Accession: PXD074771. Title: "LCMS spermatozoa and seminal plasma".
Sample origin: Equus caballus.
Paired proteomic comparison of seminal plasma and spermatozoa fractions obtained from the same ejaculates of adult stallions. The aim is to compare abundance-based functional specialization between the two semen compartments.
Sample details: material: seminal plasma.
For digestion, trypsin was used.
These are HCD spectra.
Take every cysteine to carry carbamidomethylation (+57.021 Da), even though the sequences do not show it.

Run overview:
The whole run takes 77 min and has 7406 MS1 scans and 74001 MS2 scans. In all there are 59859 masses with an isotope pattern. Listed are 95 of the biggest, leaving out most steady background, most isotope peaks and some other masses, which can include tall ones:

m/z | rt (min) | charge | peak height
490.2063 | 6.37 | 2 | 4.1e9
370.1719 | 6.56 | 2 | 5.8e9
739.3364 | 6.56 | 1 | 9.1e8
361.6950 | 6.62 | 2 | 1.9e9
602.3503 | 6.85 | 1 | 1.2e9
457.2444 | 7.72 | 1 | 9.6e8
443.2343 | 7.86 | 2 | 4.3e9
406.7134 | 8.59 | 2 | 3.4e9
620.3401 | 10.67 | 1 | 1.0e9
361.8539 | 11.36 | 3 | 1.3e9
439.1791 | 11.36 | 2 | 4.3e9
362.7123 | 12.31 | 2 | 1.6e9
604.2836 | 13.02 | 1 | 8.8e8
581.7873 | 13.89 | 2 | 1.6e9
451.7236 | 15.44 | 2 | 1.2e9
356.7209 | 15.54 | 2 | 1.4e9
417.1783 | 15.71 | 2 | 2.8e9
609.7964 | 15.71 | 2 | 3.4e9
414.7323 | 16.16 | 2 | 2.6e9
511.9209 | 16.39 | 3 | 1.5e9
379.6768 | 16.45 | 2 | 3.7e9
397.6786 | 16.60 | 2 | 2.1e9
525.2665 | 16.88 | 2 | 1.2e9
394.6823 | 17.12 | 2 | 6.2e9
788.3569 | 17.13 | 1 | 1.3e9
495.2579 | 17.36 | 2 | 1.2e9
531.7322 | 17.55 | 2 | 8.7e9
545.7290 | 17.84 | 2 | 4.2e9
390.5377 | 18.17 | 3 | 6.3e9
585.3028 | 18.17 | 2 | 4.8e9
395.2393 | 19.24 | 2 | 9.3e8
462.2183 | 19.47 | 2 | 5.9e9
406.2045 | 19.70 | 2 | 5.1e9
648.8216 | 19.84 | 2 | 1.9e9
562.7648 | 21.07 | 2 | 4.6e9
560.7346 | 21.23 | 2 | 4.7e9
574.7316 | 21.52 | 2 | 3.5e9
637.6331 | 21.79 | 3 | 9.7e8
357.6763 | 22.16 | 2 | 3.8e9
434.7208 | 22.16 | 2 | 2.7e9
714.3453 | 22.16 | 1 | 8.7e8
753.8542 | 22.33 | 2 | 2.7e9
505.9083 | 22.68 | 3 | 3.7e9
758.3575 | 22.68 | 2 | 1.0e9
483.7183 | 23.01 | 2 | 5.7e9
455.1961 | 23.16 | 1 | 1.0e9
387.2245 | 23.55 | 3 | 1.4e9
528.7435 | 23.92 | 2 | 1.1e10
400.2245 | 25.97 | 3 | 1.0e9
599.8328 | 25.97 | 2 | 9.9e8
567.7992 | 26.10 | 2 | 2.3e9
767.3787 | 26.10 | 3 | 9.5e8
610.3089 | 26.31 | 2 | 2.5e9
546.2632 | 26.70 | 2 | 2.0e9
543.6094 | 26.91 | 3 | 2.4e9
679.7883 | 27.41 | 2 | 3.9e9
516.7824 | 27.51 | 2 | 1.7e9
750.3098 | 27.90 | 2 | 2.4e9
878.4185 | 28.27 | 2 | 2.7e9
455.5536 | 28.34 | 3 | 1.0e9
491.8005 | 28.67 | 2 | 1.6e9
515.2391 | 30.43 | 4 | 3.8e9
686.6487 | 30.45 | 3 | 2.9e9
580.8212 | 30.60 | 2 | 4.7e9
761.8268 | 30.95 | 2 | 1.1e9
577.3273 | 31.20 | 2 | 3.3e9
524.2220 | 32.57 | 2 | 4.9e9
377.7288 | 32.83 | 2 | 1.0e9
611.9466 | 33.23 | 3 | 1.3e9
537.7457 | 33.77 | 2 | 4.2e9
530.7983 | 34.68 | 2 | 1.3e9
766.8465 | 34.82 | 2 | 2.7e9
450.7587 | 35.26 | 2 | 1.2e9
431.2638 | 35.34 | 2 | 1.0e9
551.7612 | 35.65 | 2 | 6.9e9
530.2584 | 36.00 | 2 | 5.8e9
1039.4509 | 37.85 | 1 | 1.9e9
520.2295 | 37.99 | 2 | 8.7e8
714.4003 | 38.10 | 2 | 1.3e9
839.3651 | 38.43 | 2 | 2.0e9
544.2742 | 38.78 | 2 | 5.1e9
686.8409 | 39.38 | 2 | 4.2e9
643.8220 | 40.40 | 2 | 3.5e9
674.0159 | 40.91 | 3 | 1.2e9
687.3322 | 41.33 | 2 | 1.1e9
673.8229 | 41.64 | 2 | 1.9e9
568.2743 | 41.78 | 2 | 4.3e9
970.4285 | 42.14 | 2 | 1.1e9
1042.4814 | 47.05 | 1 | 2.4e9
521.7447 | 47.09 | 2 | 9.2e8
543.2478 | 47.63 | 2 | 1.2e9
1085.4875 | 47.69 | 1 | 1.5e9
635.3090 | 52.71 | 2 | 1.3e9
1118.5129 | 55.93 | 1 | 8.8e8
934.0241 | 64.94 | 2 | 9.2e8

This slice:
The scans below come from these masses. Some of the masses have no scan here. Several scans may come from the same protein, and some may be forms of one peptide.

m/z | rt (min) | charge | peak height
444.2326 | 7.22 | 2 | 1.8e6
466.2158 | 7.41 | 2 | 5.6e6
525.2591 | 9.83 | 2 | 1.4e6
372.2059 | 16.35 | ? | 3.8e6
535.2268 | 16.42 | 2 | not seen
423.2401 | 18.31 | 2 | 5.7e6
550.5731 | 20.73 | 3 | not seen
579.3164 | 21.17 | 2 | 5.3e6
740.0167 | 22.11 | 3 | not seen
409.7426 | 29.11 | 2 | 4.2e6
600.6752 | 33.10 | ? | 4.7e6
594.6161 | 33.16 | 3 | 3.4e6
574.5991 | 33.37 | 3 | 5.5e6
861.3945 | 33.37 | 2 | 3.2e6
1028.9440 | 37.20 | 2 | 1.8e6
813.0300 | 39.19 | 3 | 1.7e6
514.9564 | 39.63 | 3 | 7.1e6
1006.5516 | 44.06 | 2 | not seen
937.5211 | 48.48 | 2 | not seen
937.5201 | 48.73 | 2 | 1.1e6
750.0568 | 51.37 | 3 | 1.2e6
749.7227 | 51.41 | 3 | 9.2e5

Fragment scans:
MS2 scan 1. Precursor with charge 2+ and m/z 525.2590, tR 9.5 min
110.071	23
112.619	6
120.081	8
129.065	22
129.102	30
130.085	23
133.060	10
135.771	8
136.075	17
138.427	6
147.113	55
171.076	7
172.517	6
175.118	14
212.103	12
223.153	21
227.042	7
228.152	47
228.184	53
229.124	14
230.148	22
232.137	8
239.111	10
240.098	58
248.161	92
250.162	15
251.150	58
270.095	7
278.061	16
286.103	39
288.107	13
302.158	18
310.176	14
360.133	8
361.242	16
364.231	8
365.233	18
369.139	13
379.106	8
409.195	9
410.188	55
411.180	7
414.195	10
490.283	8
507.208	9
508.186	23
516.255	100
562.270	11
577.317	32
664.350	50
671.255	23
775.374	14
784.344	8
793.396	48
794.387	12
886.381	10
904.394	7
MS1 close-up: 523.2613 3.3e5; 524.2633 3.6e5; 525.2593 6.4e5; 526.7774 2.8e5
Candidate peptides:
  QQESSELTK [confident]
Protein: LRRC37A/B like protein 1 C-terminal domain-containing protein (LOC100063851, A0A9L0T5T2)
Ions assigned:
mz,ion
147.113,y1
248.161,y2
361.242,y3
490.283,y4
577.317,y5
664.350,y6
793.396,y7
129.102,y1-H2O
130.085,y1-NH3
230.148,y2-H2O
775.374,y7-H2O
239.111,b2-H2O
240.098,b2-NH3
369.139,b3-NH3
671.255,b6-H2O
784.344,b7-H2O
886.381,b8-NH3
516.255,prec-H2O(2+)

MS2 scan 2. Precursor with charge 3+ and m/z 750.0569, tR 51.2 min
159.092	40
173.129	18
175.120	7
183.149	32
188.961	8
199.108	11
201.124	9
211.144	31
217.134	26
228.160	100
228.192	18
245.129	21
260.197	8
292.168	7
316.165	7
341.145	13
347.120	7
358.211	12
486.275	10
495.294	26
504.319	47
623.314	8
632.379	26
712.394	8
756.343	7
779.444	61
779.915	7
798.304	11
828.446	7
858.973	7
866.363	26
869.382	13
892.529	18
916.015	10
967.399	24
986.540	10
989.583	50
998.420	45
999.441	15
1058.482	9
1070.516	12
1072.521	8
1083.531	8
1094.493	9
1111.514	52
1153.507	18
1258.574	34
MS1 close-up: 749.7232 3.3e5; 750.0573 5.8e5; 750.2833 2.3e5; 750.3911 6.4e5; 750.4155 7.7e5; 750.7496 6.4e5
Candidate peptides:
  TVIGDHMDELFPLFGAPFLK as its M+1 isotope [confident]
Protein: Carboxylic ester hydrolase (LOC100051065, A0A3Q2LAR7)
Ions assigned:
mz,ion
260.197,y2
504.319,y4
632.379,y6
779.444,y7
892.529,y8
989.583,y9
495.294,y9(2+)
201.124,b2
623.314,b6
869.382,b8
998.420,b9
1111.514,b10
1258.574,b11
173.129,a2
183.149,int. PL-CO
211.144,int. PL
217.134,int. FP-CO
245.129,int. FP
316.165,int. APF
358.211,int. LFP

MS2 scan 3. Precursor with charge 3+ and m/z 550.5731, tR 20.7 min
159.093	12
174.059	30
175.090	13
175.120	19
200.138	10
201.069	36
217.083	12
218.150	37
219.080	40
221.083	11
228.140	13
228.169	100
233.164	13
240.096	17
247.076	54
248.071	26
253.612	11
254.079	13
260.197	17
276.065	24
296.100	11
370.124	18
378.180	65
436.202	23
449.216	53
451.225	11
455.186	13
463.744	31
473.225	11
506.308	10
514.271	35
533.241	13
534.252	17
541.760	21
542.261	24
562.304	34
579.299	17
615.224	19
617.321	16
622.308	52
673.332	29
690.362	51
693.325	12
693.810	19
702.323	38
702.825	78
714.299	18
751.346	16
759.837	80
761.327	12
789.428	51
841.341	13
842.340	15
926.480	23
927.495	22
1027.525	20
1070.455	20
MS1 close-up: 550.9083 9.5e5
Candidate peptides:
  MDCSETHVQLACAK [confident]
Protein: LRRC37A/B like protein 1 C-terminal domain-containing protein (LOC100063851, A0A9L0T5T2)
Ions assigned:
mz,ion
218.150,y2
378.180,y3
449.216,y4
562.304,y5
690.362,y6
789.428,y7
926.480,y8
463.744,y8(2+)
1027.525,y9
514.271,y9(2+)
622.308,y11(2+)
702.323,y12(2+)
759.837,y13(2+)
247.076,b2
200.138,y2-H2O
673.332,y6-NH3
693.325,y12-H2O(2+)
693.810,y12-NH3(2+)
219.080,a2
217.083,int. SE
248.071,int. CS
276.065,int. DC
455.186,int. SETH

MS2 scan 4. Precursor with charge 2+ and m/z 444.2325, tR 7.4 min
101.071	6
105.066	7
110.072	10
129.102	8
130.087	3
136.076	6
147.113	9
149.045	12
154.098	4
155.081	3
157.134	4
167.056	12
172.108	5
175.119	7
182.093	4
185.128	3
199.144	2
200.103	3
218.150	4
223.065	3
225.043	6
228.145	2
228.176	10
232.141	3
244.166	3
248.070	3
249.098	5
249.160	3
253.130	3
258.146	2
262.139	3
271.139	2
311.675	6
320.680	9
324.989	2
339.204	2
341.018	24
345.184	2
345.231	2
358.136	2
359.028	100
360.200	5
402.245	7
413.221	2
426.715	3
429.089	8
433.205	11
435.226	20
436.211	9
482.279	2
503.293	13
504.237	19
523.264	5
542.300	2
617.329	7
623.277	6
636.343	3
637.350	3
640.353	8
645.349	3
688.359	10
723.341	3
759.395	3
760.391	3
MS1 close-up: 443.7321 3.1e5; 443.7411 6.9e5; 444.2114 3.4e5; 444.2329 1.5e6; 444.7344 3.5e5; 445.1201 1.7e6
Candidate peptides:
  QAALAGNDK [confident]
Protein: Golgi membrane protein 1 (GOLM1, A0A9L0R3F3)
Ions assigned:
mz,ion
147.113,y1
262.139,y2
433.205,y4
504.237,y5
617.329,y6
688.359,y7
759.395,y8
200.103,b2
271.139,b3
129.102,y1-H2O
130.087,y1-NH3
182.093,b2-H2O
253.130,b3-H2O
723.341,b8-H2O
101.071,a1
172.108,a2
435.226,prec-H2O(2+)
358.136,int. AGND

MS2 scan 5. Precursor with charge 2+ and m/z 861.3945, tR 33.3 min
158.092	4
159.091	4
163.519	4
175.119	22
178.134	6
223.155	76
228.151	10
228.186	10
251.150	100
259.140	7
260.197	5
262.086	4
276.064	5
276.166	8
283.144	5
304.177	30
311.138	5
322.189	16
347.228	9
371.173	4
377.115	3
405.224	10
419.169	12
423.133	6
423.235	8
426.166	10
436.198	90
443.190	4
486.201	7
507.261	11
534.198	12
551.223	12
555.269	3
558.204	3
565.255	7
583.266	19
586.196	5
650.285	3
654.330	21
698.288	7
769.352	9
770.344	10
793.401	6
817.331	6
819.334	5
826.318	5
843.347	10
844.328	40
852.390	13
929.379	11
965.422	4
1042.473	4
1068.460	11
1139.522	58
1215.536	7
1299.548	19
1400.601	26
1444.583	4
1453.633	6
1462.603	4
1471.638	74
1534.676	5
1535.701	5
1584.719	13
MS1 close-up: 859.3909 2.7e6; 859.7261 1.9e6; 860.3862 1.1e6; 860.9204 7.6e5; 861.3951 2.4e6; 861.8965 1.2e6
Candidate peptides:
  HLATCPLCDFCSLK [confident]
Protein: Acrosin-binding protein (ACRBP, A0A9L0R2I4)
Ions assigned:
mz,ion
260.197,y2
347.228,y3
507.261,y4
654.330,y5
769.352,y6
929.379,y7
1042.473,y8
1139.522,y9
1299.548,y10
650.285,y10(2+)
1400.601,y11
1471.638,y12
1584.719,y13
251.150,b2
322.189,b3
423.235,b4
583.266,b5
793.401,b7
1068.460,b9
1215.536,b10
1462.603,b12
1453.633,y12-H2O
304.177,b3-H2O
405.224,b4-H2O
565.255,b5-H2O
1444.583,b12-H2O
223.155,a2
555.269,a5
852.390,prec-H2O(2+)
262.086,int. TC
276.064,int. CD
371.173,int. CPL
423.133,int. CDF
486.201,int. PLCD

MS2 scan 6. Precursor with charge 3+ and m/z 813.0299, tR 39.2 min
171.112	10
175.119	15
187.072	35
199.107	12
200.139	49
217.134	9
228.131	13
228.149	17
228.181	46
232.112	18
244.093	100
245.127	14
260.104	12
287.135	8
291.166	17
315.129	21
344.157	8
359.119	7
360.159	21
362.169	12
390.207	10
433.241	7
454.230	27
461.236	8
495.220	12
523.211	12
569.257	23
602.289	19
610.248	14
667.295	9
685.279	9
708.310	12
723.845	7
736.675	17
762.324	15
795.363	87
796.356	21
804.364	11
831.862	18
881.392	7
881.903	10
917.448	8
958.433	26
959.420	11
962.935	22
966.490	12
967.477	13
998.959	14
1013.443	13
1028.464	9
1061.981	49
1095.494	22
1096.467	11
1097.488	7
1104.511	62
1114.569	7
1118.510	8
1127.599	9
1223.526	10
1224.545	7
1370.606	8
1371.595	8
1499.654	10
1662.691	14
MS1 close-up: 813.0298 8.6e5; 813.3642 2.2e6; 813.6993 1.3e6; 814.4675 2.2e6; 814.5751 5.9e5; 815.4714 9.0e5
Candidate peptides:
  DAGAPTYVYEFQHYPSFSSDR [confident]
Protein: Carboxylic ester hydrolase (LOC100051065, A0A3Q2LAR7)
Ions assigned:
mz,ion
175.119,y1
795.363,y7
958.433,y8
1095.494,y9
1223.526,y10
1370.606,y11
1499.654,y12
1662.691,y13
831.862,y13(2+)
881.392,y14(2+)
962.935,y15(2+)
1013.443,y16(2+)
1061.981,y17(2+)
1097.488,y18(2+)
187.072,b2
244.093,b3
315.129,b4
495.220,b6-H2O
287.135,a4
171.112,int. PT-CO
199.107,int. PT
344.157,int. PTY-H2O
362.169,int. PTY
461.236,int. PTYV

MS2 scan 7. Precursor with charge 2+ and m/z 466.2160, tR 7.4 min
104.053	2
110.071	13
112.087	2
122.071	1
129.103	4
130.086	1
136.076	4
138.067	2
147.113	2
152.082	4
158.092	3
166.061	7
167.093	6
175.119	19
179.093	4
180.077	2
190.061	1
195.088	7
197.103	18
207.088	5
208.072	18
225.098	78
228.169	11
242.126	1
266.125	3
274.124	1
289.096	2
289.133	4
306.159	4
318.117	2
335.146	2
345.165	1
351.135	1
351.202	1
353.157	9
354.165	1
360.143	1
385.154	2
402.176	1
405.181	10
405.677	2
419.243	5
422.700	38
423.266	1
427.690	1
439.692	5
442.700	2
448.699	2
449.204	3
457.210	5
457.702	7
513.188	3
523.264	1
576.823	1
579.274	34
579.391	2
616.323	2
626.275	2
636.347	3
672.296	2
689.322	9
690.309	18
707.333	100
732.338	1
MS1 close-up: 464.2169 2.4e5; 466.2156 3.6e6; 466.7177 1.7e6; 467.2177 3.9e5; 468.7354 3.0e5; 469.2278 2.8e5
Candidate peptides:
  SHQCLMR [confident]
Protein: Acrosin-binding protein (ACRBP, A0A9L0R2I4)
Ions assigned:
mz,ion
175.119,y1
306.159,y2
419.243,y3
579.274,y4
707.333,y5
422.700,y6(2+)
225.098,b2
353.157,b3
513.188,b4
626.275,b5
158.092,y1-NH3
289.133,y2-NH3
690.309,y5-NH3
207.088,b2-H2O
335.146,b3-H2O
197.103,a2
457.210,prec-H2O(2+)
457.702,prec-NH3(2+)
266.125,int. HQ
274.124,int. CL
289.096,int. QC
104.053,imm. M
110.071,imm. H
112.087,imm. R-NH3

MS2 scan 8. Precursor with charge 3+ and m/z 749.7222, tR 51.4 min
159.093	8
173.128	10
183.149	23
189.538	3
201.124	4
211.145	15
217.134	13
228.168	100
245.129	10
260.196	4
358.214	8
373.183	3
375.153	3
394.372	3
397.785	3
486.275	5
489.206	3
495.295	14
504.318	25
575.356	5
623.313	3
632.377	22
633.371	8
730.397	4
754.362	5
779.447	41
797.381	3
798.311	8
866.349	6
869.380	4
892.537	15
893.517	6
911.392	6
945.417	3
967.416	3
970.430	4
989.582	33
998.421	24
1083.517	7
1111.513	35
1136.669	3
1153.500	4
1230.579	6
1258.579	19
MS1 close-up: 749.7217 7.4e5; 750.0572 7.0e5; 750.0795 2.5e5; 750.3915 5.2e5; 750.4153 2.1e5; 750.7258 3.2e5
Candidate peptides:
  TVIGDHMDELFPLFGAPFLK [confident]
Protein: Carboxylic ester hydrolase (LOC100051065, A0A3Q2LAR7)
Ions assigned:
mz,ion
260.196,y2
504.318,y4
575.356,y5
632.377,y6
779.447,y7
892.537,y8
989.582,y9
495.295,y9(2+)
201.124,b2
623.313,b6
754.362,b7
869.380,b8
998.421,b9
1111.513,b10
1258.579,b11
173.128,a2
970.430,a9
1083.517,a10
1230.579,a11
183.149,int. PL-CO
211.145,int. PL
217.134,int. FP-CO
245.129,int. FP
358.214,int. LFP
486.275,int. PLFGA

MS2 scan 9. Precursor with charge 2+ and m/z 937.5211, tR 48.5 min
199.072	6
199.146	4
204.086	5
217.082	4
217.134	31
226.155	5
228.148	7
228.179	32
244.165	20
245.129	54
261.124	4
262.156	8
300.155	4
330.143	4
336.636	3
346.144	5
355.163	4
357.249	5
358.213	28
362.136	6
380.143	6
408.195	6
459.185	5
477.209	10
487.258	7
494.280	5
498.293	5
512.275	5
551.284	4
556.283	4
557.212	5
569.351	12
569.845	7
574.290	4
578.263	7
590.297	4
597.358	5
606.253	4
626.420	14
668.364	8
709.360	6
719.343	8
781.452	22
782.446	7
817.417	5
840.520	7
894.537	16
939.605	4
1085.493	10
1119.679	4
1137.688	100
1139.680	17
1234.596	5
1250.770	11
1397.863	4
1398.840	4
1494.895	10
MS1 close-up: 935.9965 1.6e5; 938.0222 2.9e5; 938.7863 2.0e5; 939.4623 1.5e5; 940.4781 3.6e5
Candidate peptides:
  ESYPFLPTVVDGVLLPK [confident]
Protein: Carboxylic ester hydrolase (LOC100051065, A0A3Q2LAR7)
Ions assigned:
mz,ion
244.165,y2
357.249,y3
626.420,y6
840.520,y8
939.605,y9
1137.688,y11
569.351,y11(2+)
1250.770,y12
1397.863,y13
1494.895,y14
217.082,b2
380.143,b3
226.155,y2-H2O
1119.679,y11-H2O
199.072,b2-H2O
362.136,b3-H2O
459.185,b4-H2O
606.253,b5-H2O
719.343,b6-H2O
358.213,int. PFL
408.195,int. YPF
512.275,int. PTVVD

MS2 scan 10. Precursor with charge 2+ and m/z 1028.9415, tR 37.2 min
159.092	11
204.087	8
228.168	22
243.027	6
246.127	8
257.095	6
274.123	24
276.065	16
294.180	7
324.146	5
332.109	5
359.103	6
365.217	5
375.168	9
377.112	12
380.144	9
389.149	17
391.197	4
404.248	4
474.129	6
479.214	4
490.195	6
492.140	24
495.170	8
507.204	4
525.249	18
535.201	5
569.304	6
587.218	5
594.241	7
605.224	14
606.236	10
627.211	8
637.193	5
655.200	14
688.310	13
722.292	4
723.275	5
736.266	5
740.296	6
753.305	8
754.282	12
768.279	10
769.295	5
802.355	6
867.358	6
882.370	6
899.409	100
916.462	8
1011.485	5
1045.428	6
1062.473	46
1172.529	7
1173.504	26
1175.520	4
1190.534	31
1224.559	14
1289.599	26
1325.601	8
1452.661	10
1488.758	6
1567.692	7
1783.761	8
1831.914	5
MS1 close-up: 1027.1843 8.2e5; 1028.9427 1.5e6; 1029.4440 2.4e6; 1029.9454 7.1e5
Candidate peptides:
  ICDTDYVQYPNYCAFK [confident]
Protein: Acrosin-binding protein (ACRBP, A0A9L0R2I4)
Ions assigned:
mz,ion
294.180,y2
365.217,y3
525.249,y4
688.310,y5
802.355,y6
899.409,y7
1062.473,y8
1190.534,y9
1289.599,y10
1452.661,y11
1567.692,y12
1783.761,y14
274.123,b2
389.149,b3
490.195,b4
605.224,b5
768.279,b6
867.358,b7
1173.504,y9-NH3
587.218,b5-H2O
246.127,a2
740.296,a6
276.065,int. CD
332.109,int. DTD
359.103,int. CDT-H2O
375.168,int. YPN
377.112,int. CDT
380.144,int. TDY
391.197,int. YVQ
479.214,int. TDYV
492.140,int. CDTD
495.170,int. DTDY
535.201,int. PNYC
606.236,int. PNYCA
753.305,int. PNYCAF

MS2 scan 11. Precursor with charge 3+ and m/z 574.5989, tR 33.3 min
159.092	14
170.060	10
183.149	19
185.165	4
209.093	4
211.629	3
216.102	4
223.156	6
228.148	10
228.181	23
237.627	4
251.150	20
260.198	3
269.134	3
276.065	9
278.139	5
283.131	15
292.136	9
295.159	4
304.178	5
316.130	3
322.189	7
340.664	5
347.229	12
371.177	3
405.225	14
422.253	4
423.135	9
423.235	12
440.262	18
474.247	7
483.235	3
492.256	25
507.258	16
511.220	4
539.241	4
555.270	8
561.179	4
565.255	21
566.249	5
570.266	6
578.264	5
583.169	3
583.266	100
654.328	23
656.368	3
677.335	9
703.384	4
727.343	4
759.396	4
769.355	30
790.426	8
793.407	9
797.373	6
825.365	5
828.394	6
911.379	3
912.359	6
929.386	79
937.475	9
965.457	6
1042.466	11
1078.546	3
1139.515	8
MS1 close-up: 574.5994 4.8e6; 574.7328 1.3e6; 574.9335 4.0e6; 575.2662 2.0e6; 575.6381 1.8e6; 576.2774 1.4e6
Same neutral mass as scan 5, at another charge and at about the same time. Recurring here: scan 5's y2, y3, y4, y5, y6, y7, y8 and y9.
Candidate peptides:
  HLATCPLCDFCSLK [confident]
Protein: Acrosin-binding protein (ACRBP, A0A9L0R2I4)
Ions assigned:
mz,ion
260.198,y2
347.229,y3
507.258,y4
654.328,y5
769.355,y6
929.386,y7
1042.466,y8
1139.515,y9
570.266,y9(2+)
251.150,b2
322.189,b3
423.235,b4
583.266,b5
292.136,b5(2+)
340.664,b6(2+)
793.407,b7
911.379,y7-H2O
912.359,y7-NH3
304.178,b3-H2O
405.225,b4-H2O
565.255,b5-H2O
283.131,b5-H2O(2+)
223.156,a2
555.270,a5
276.065,int. CD
371.177,int. CPL
423.135,int. CDF
Further peaks fit a co-eluting peptide: HNPTGAVLFMGQINKP, 3+, precursor 575.30. Ions: b6 578.264, y6 656.368, b7 677.335, b8 790.426

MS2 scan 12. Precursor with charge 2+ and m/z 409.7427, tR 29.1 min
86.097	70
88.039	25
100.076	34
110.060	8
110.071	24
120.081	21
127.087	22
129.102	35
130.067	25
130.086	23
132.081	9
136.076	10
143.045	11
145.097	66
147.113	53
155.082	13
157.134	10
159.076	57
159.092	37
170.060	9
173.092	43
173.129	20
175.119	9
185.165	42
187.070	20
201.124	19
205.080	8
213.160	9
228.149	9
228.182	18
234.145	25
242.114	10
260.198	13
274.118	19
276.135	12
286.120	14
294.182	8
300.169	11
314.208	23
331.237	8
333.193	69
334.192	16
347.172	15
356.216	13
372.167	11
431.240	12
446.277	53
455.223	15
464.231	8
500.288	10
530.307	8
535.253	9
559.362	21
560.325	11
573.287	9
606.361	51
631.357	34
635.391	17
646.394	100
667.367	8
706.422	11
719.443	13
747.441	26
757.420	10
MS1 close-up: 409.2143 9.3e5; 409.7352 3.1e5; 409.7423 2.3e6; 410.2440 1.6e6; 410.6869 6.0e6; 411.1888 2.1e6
Candidate peptides:
  ATSLLWK [confident]
Protein: Carboxylic ester hydrolase (LOC100051065, A0A3Q2LAR7)
Ions assigned:
mz,ion
147.113,y1
333.193,y2
446.277,y3
559.362,y4
646.394,y5
747.441,y6
173.092,b2
129.102,y1-H2O
130.086,y1-NH3
155.082,b2-H2O
242.114,b3-H2O
145.097,a2
173.129,int. SL-CO
201.124,int. SL
300.169,int. LW
314.208,int. SLL
500.288,int. SLLW
86.097,imm. L/I
159.092,imm. W

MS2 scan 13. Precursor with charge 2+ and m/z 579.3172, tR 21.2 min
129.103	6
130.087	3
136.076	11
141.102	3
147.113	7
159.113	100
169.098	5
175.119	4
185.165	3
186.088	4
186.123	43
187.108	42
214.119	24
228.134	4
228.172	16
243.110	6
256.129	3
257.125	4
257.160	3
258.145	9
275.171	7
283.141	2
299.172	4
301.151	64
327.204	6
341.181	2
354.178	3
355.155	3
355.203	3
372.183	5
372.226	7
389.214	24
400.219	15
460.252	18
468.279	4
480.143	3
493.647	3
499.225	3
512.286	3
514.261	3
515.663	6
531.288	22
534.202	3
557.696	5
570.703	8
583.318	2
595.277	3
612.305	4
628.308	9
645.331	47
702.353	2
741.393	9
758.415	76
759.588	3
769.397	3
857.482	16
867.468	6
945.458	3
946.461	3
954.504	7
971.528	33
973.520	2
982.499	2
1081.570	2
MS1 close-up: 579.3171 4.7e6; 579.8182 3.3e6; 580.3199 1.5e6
Candidate peptides:
  SVNVLNAANQK [confident]
Protein: Golgi membrane protein 1 (GOLM1, A0A9L0R3F3)
Ions assigned:
mz,ion
147.113,y1
275.171,y2
389.214,y3
460.252,y4
531.288,y5
645.331,y6
758.415,y7
857.482,y8
971.528,y9
187.108,b2
301.151,b3
400.219,b4
129.103,y1-H2O
130.087,y1-NH3
257.160,y2-H2O
258.145,y2-NH3
514.261,y5-NH3
628.308,y6-NH3
741.393,y7-NH3
954.504,y9-NH3
169.098,b2-H2O
283.141,b3-H2O
159.113,a2
372.226,a4
186.088,int. NA
186.123,int. VN-CO
214.119,int. VN
228.134,int. LN
243.110,int. NQ
257.125,int. NAA
299.172,int. LNA
327.204,int. NVL

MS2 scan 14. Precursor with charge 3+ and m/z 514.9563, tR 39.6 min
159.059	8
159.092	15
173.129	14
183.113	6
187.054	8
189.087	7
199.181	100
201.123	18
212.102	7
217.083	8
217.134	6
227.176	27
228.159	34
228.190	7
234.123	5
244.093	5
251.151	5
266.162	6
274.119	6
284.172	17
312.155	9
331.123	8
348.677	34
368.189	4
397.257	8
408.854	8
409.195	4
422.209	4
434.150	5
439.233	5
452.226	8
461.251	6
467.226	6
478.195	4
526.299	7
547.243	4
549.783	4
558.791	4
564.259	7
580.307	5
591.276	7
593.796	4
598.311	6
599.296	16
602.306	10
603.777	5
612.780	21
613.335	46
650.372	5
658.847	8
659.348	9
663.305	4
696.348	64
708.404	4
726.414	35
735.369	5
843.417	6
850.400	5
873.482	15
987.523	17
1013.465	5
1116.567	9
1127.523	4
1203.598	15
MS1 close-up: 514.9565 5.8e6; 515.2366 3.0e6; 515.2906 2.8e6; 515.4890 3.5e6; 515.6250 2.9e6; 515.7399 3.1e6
Candidate peptides:
  LILSENFLSELHK [confident]
Protein: LRRC37A/B like protein 1 C-terminal domain-containing protein (LOC100063851, A0A9L0T5T2)
Ions assigned:
mz,ion
284.172,y2
397.257,y3
526.299,y4
613.335,y5
726.414,y6
873.482,y7
987.523,y8
1116.567,y9
558.791,y9(2+)
1203.598,y10
602.306,y10(2+)
658.847,y11(2+)
227.176,b2
266.162,y2-H2O
708.404,y6-H2O
549.783,y9-H2O(2+)
593.796,y10-NH3(2+)
199.181,a2
189.087,int. SE-CO
217.083,int. SE
244.093,int. EN
251.151,int. LH
331.123,int. SEN
467.226,int. SELH
478.195,int. SENF
659.348,y11(2+) iso1
Further peaks fit a co-eluting peptide: ISWCSVTPNYDHHGAWK, 4+, precursor 515.24. Ions: b2 201.123, y4 461.251, y5 598.311, y6 735.369, y7 850.400, y8 1013.465

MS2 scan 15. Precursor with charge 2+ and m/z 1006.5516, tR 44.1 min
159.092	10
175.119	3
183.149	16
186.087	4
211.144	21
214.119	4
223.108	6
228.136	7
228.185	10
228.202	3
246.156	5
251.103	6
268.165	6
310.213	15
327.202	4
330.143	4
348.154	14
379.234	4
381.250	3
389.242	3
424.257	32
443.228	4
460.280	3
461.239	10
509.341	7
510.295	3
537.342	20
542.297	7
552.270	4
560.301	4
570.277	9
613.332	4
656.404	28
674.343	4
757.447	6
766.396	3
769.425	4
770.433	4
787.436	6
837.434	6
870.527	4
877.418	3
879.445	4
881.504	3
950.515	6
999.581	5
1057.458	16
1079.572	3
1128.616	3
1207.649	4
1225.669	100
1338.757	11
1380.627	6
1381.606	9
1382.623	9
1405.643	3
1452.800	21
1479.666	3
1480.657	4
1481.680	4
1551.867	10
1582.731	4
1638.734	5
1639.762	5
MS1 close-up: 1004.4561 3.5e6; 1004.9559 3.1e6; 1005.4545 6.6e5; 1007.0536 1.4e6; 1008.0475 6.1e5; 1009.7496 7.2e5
Candidate peptides:
  SYPIVNIPEELTPVAIEK [confident]
Protein: Carboxylic ester hydrolase (LOC100051065, A0A3Q2LAR7)
Ions assigned:
mz,ion
389.242,y3
460.280,y4
656.404,y6
757.447,y7
870.527,y8
999.581,y9
1128.616,y10
1225.669,y11
613.332,y11(2+)
1338.757,y12
1452.800,y13
1551.867,y14
881.504,y16(2+)
251.103,b2
348.154,b3
461.239,b4
560.301,b5
674.343,b6
787.436,b7
1207.649,y11-H2O
330.143,b3-H2O
443.228,b4-H2O
542.297,b5-H2O
769.425,b7-H2O
223.108,a2
183.149,int. PI-CO
211.144,int. PI
214.119,int. VN
228.136,int. NI
268.165,int. PVA
310.213,int. PIV
327.202,int. IVN
381.250,int. PVAI
424.257,int. PIVN
510.295,int. PVAIE
537.342,int. PIVNI
570.277,int. PEELT

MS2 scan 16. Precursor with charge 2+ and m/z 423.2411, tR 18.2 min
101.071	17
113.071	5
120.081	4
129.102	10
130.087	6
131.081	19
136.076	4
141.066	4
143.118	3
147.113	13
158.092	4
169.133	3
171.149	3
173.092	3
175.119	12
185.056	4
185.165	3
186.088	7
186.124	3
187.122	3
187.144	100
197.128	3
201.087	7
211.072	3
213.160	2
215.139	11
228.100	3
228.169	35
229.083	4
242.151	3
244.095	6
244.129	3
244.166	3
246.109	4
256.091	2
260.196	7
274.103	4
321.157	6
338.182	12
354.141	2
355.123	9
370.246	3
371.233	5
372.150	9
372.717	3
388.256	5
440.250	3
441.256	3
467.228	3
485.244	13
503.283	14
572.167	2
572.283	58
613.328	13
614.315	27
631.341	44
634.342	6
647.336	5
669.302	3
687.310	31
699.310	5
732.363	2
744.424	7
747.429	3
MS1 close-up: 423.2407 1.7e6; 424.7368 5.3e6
Candidate peptides:
  TLQDQLK [confident]
Protein: Golgi membrane protein 1 (GOLM1, A0A9L0R3F3)
Ions assigned:
mz,ion
147.113,y1
260.196,y2
388.256,y3
503.283,y4
631.341,y5
744.424,y6
372.717,y6(2+)
215.139,b2
129.102,y1-H2O
130.087,y1-NH3
370.246,y3-H2O
371.233,y3-NH3
613.328,y5-H2O
614.315,y5-NH3
197.128,b2-H2O
187.144,a2
242.151,int. LQ
244.095,int. QD
372.150,int. QDQ
101.071,imm. Q

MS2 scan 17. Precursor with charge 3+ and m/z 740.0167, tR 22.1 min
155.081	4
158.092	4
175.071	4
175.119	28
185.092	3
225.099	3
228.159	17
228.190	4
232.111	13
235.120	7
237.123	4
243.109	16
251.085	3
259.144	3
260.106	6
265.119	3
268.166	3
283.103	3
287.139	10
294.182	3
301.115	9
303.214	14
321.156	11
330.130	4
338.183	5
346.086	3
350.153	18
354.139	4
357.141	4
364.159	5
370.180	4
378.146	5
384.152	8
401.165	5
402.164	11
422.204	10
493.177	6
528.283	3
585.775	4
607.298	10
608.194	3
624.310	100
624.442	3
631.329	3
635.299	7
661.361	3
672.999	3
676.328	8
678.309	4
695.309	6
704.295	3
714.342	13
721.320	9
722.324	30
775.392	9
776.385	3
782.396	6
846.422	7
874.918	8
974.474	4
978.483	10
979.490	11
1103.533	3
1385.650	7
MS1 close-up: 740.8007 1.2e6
Candidate peptides:
  DSPGLPHEPGQEQAVEEDKR [confident]
Protein: Golgi membrane protein 1 (GOLM1, A0A9L0R3F3)
Ions assigned:
mz,ion
175.119,y1
303.214,y2
676.328,y5
775.392,y6
846.422,y7
974.474,y8
1103.533,y9
1385.650,y12
874.918,y15(2+)
357.141,b4
722.324,b14(2+)
158.092,y1-NH3
607.298,y10-H2O(2+)
678.309,b13-NH3(2+)
175.071,a2
268.166,int. PGL
364.159,int. PHE

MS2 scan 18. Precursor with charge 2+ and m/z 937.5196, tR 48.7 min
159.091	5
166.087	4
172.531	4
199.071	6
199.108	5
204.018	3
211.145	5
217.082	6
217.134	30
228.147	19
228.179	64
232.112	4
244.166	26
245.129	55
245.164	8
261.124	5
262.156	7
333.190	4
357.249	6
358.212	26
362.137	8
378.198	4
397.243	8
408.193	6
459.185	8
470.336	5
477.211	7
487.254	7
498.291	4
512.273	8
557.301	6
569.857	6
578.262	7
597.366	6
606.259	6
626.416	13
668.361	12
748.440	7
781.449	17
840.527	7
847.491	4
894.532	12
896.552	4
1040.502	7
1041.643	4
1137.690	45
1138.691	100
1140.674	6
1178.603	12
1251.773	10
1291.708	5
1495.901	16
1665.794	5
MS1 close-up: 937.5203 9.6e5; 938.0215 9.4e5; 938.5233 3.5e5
The same precursor as scan 9 and at about the same time. The peaks in common include scan 9's b2, y2, y3, y6, y8 and y11.
Candidate peptides:
  ESYPFLPTVVDGVLLPK [fairly confident]
Protein: Carboxylic ester hydrolase (LOC100051065, A0A3Q2LAR7)
Ions assigned:
mz,ion
244.166,y2
357.249,y3
470.336,y4
626.416,y6
840.527,y8
1137.690,y11
217.082,b2
199.071,b2-H2O
362.137,b3-H2O
459.185,b4-H2O
606.259,b5-H2O
358.212,int. PFL
397.243,int. PTVV
408.193,int. YPF
512.273,int. PTVVD

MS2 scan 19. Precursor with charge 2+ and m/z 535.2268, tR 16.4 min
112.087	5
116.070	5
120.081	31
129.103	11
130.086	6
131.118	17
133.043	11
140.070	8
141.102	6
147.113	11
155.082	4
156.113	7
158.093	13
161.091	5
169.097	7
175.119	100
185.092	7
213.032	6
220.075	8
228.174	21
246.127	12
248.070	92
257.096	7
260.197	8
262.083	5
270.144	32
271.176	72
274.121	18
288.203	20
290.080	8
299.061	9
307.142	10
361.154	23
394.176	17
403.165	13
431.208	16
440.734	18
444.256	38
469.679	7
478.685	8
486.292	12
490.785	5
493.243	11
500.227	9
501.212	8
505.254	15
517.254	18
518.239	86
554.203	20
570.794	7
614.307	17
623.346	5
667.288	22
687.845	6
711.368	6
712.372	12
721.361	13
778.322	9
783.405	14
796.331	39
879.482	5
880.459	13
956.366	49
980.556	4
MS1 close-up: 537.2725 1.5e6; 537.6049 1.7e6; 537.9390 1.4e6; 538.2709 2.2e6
Candidate peptides:
  ICELCSCK [confident]
Protein: LRRC37A/B like protein 1 C-terminal domain-containing protein (LOC100063851, A0A9L0T5T2)
Ions assigned:
mz,ion
147.113,y1
307.142,y2
394.176,y3
554.203,y4
667.288,y5
796.331,y6
956.366,y7
478.685,y7(2+)
274.121,b2
403.165,b3
129.103,y1-H2O
130.086,y1-NH3
778.322,y6-H2O
469.679,y7-H2O(2+)
246.127,a2
361.154,int. LCS
133.043,imm. C(cam)

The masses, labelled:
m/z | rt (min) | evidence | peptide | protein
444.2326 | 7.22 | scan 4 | QAALAGNDK | GOLM1
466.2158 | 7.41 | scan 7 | SHQCLMR | ACRBP
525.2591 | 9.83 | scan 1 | QQESSELTK | LRRC37A/B like protein 1 C-terminal domain-containing protein (A0A9L0T5T2)
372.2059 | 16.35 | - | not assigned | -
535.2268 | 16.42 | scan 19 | ICELCSCK | LRRC37A/B like protein 1 C-terminal domain-containing protein (A0A9L0T5T2)
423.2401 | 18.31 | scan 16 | TLQDQLK | GOLM1
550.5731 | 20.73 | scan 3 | MDCSETHVQLACAK | LRRC37A/B like protein 1 C-terminal domain-containing protein (A0A9L0T5T2)
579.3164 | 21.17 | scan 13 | SVNVLNAANQK | GOLM1
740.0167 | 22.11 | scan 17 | DSPGLPHEPGQEQAVEEDKR | GOLM1
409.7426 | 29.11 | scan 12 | ATSLLWK | Carboxylic ester hydrolase (A0A3Q2LAR7)
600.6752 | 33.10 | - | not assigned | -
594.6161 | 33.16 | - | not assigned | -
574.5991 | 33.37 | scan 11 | HLATCPLCDFCSLK | ACRBP
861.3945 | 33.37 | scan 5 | HLATCPLCDFCSLK | ACRBP
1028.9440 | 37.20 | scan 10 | ICDTDYVQYPNYCAFK | ACRBP
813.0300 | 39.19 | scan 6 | DAGAPTYVYEFQHYPSFSSDR | Carboxylic ester hydrolase (A0A3Q2LAR7)
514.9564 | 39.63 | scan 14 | LILSENFLSELHK | LRRC37A/B like protein 1 C-terminal domain-containing protein (A0A9L0T5T2)
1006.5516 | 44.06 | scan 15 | SYPIVNIPEELTPVAIEK | Carboxylic ester hydrolase (A0A3Q2LAR7)
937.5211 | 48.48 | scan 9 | ESYPFLPTVVDGVLLPK | Carboxylic ester hydrolase (A0A3Q2LAR7)
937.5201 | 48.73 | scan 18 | ESYPFLPTVVDGVLLPK | Carboxylic ester hydrolase (A0A3Q2LAR7)
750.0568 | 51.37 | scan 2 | TVIGDHMDELFPLFGAPFLK as its M+1 isotope | Carboxylic ester hydrolase (A0A3Q2LAR7)
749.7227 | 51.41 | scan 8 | TVIGDHMDELFPLFGAPFLK | Carboxylic ester hydrolase (A0A3Q2LAR7)

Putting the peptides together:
- Scans 1, 3, 14 and 19: 4 peptides of LRRC37A/B like protein 1 C-terminal domain-containing protein (LOC100063851, A0A9L0T5T2). These scans cover residues 1082-1089, 1146-1158, 1846-1859 and 1907-1915 of its 2060 residues.
- Scans 2, 6, 8, 9, 12, 15 and 18: 5 peptides of Carboxylic ester hydrolase (LOC100051065, A0A3Q2LAR7). These scans cover residues 313-329, 376-400, 437-457 and 461-480 of its 565 residues.
- Scans 4, 13, 16 and 17: 4 peptides of Golgi membrane protein 1 (GOLM1, A0A9L0R3F3). These scans cover residues 119-125, 298-317 and 395-414 of its 431 residues.
- Scans 5, 7, 10 and 11: 3 peptides of Acrosin-binding protein (ACRBP, A0A9L0R2I4). These scans cover residues 501-514 and 609-631 of its 676 residues.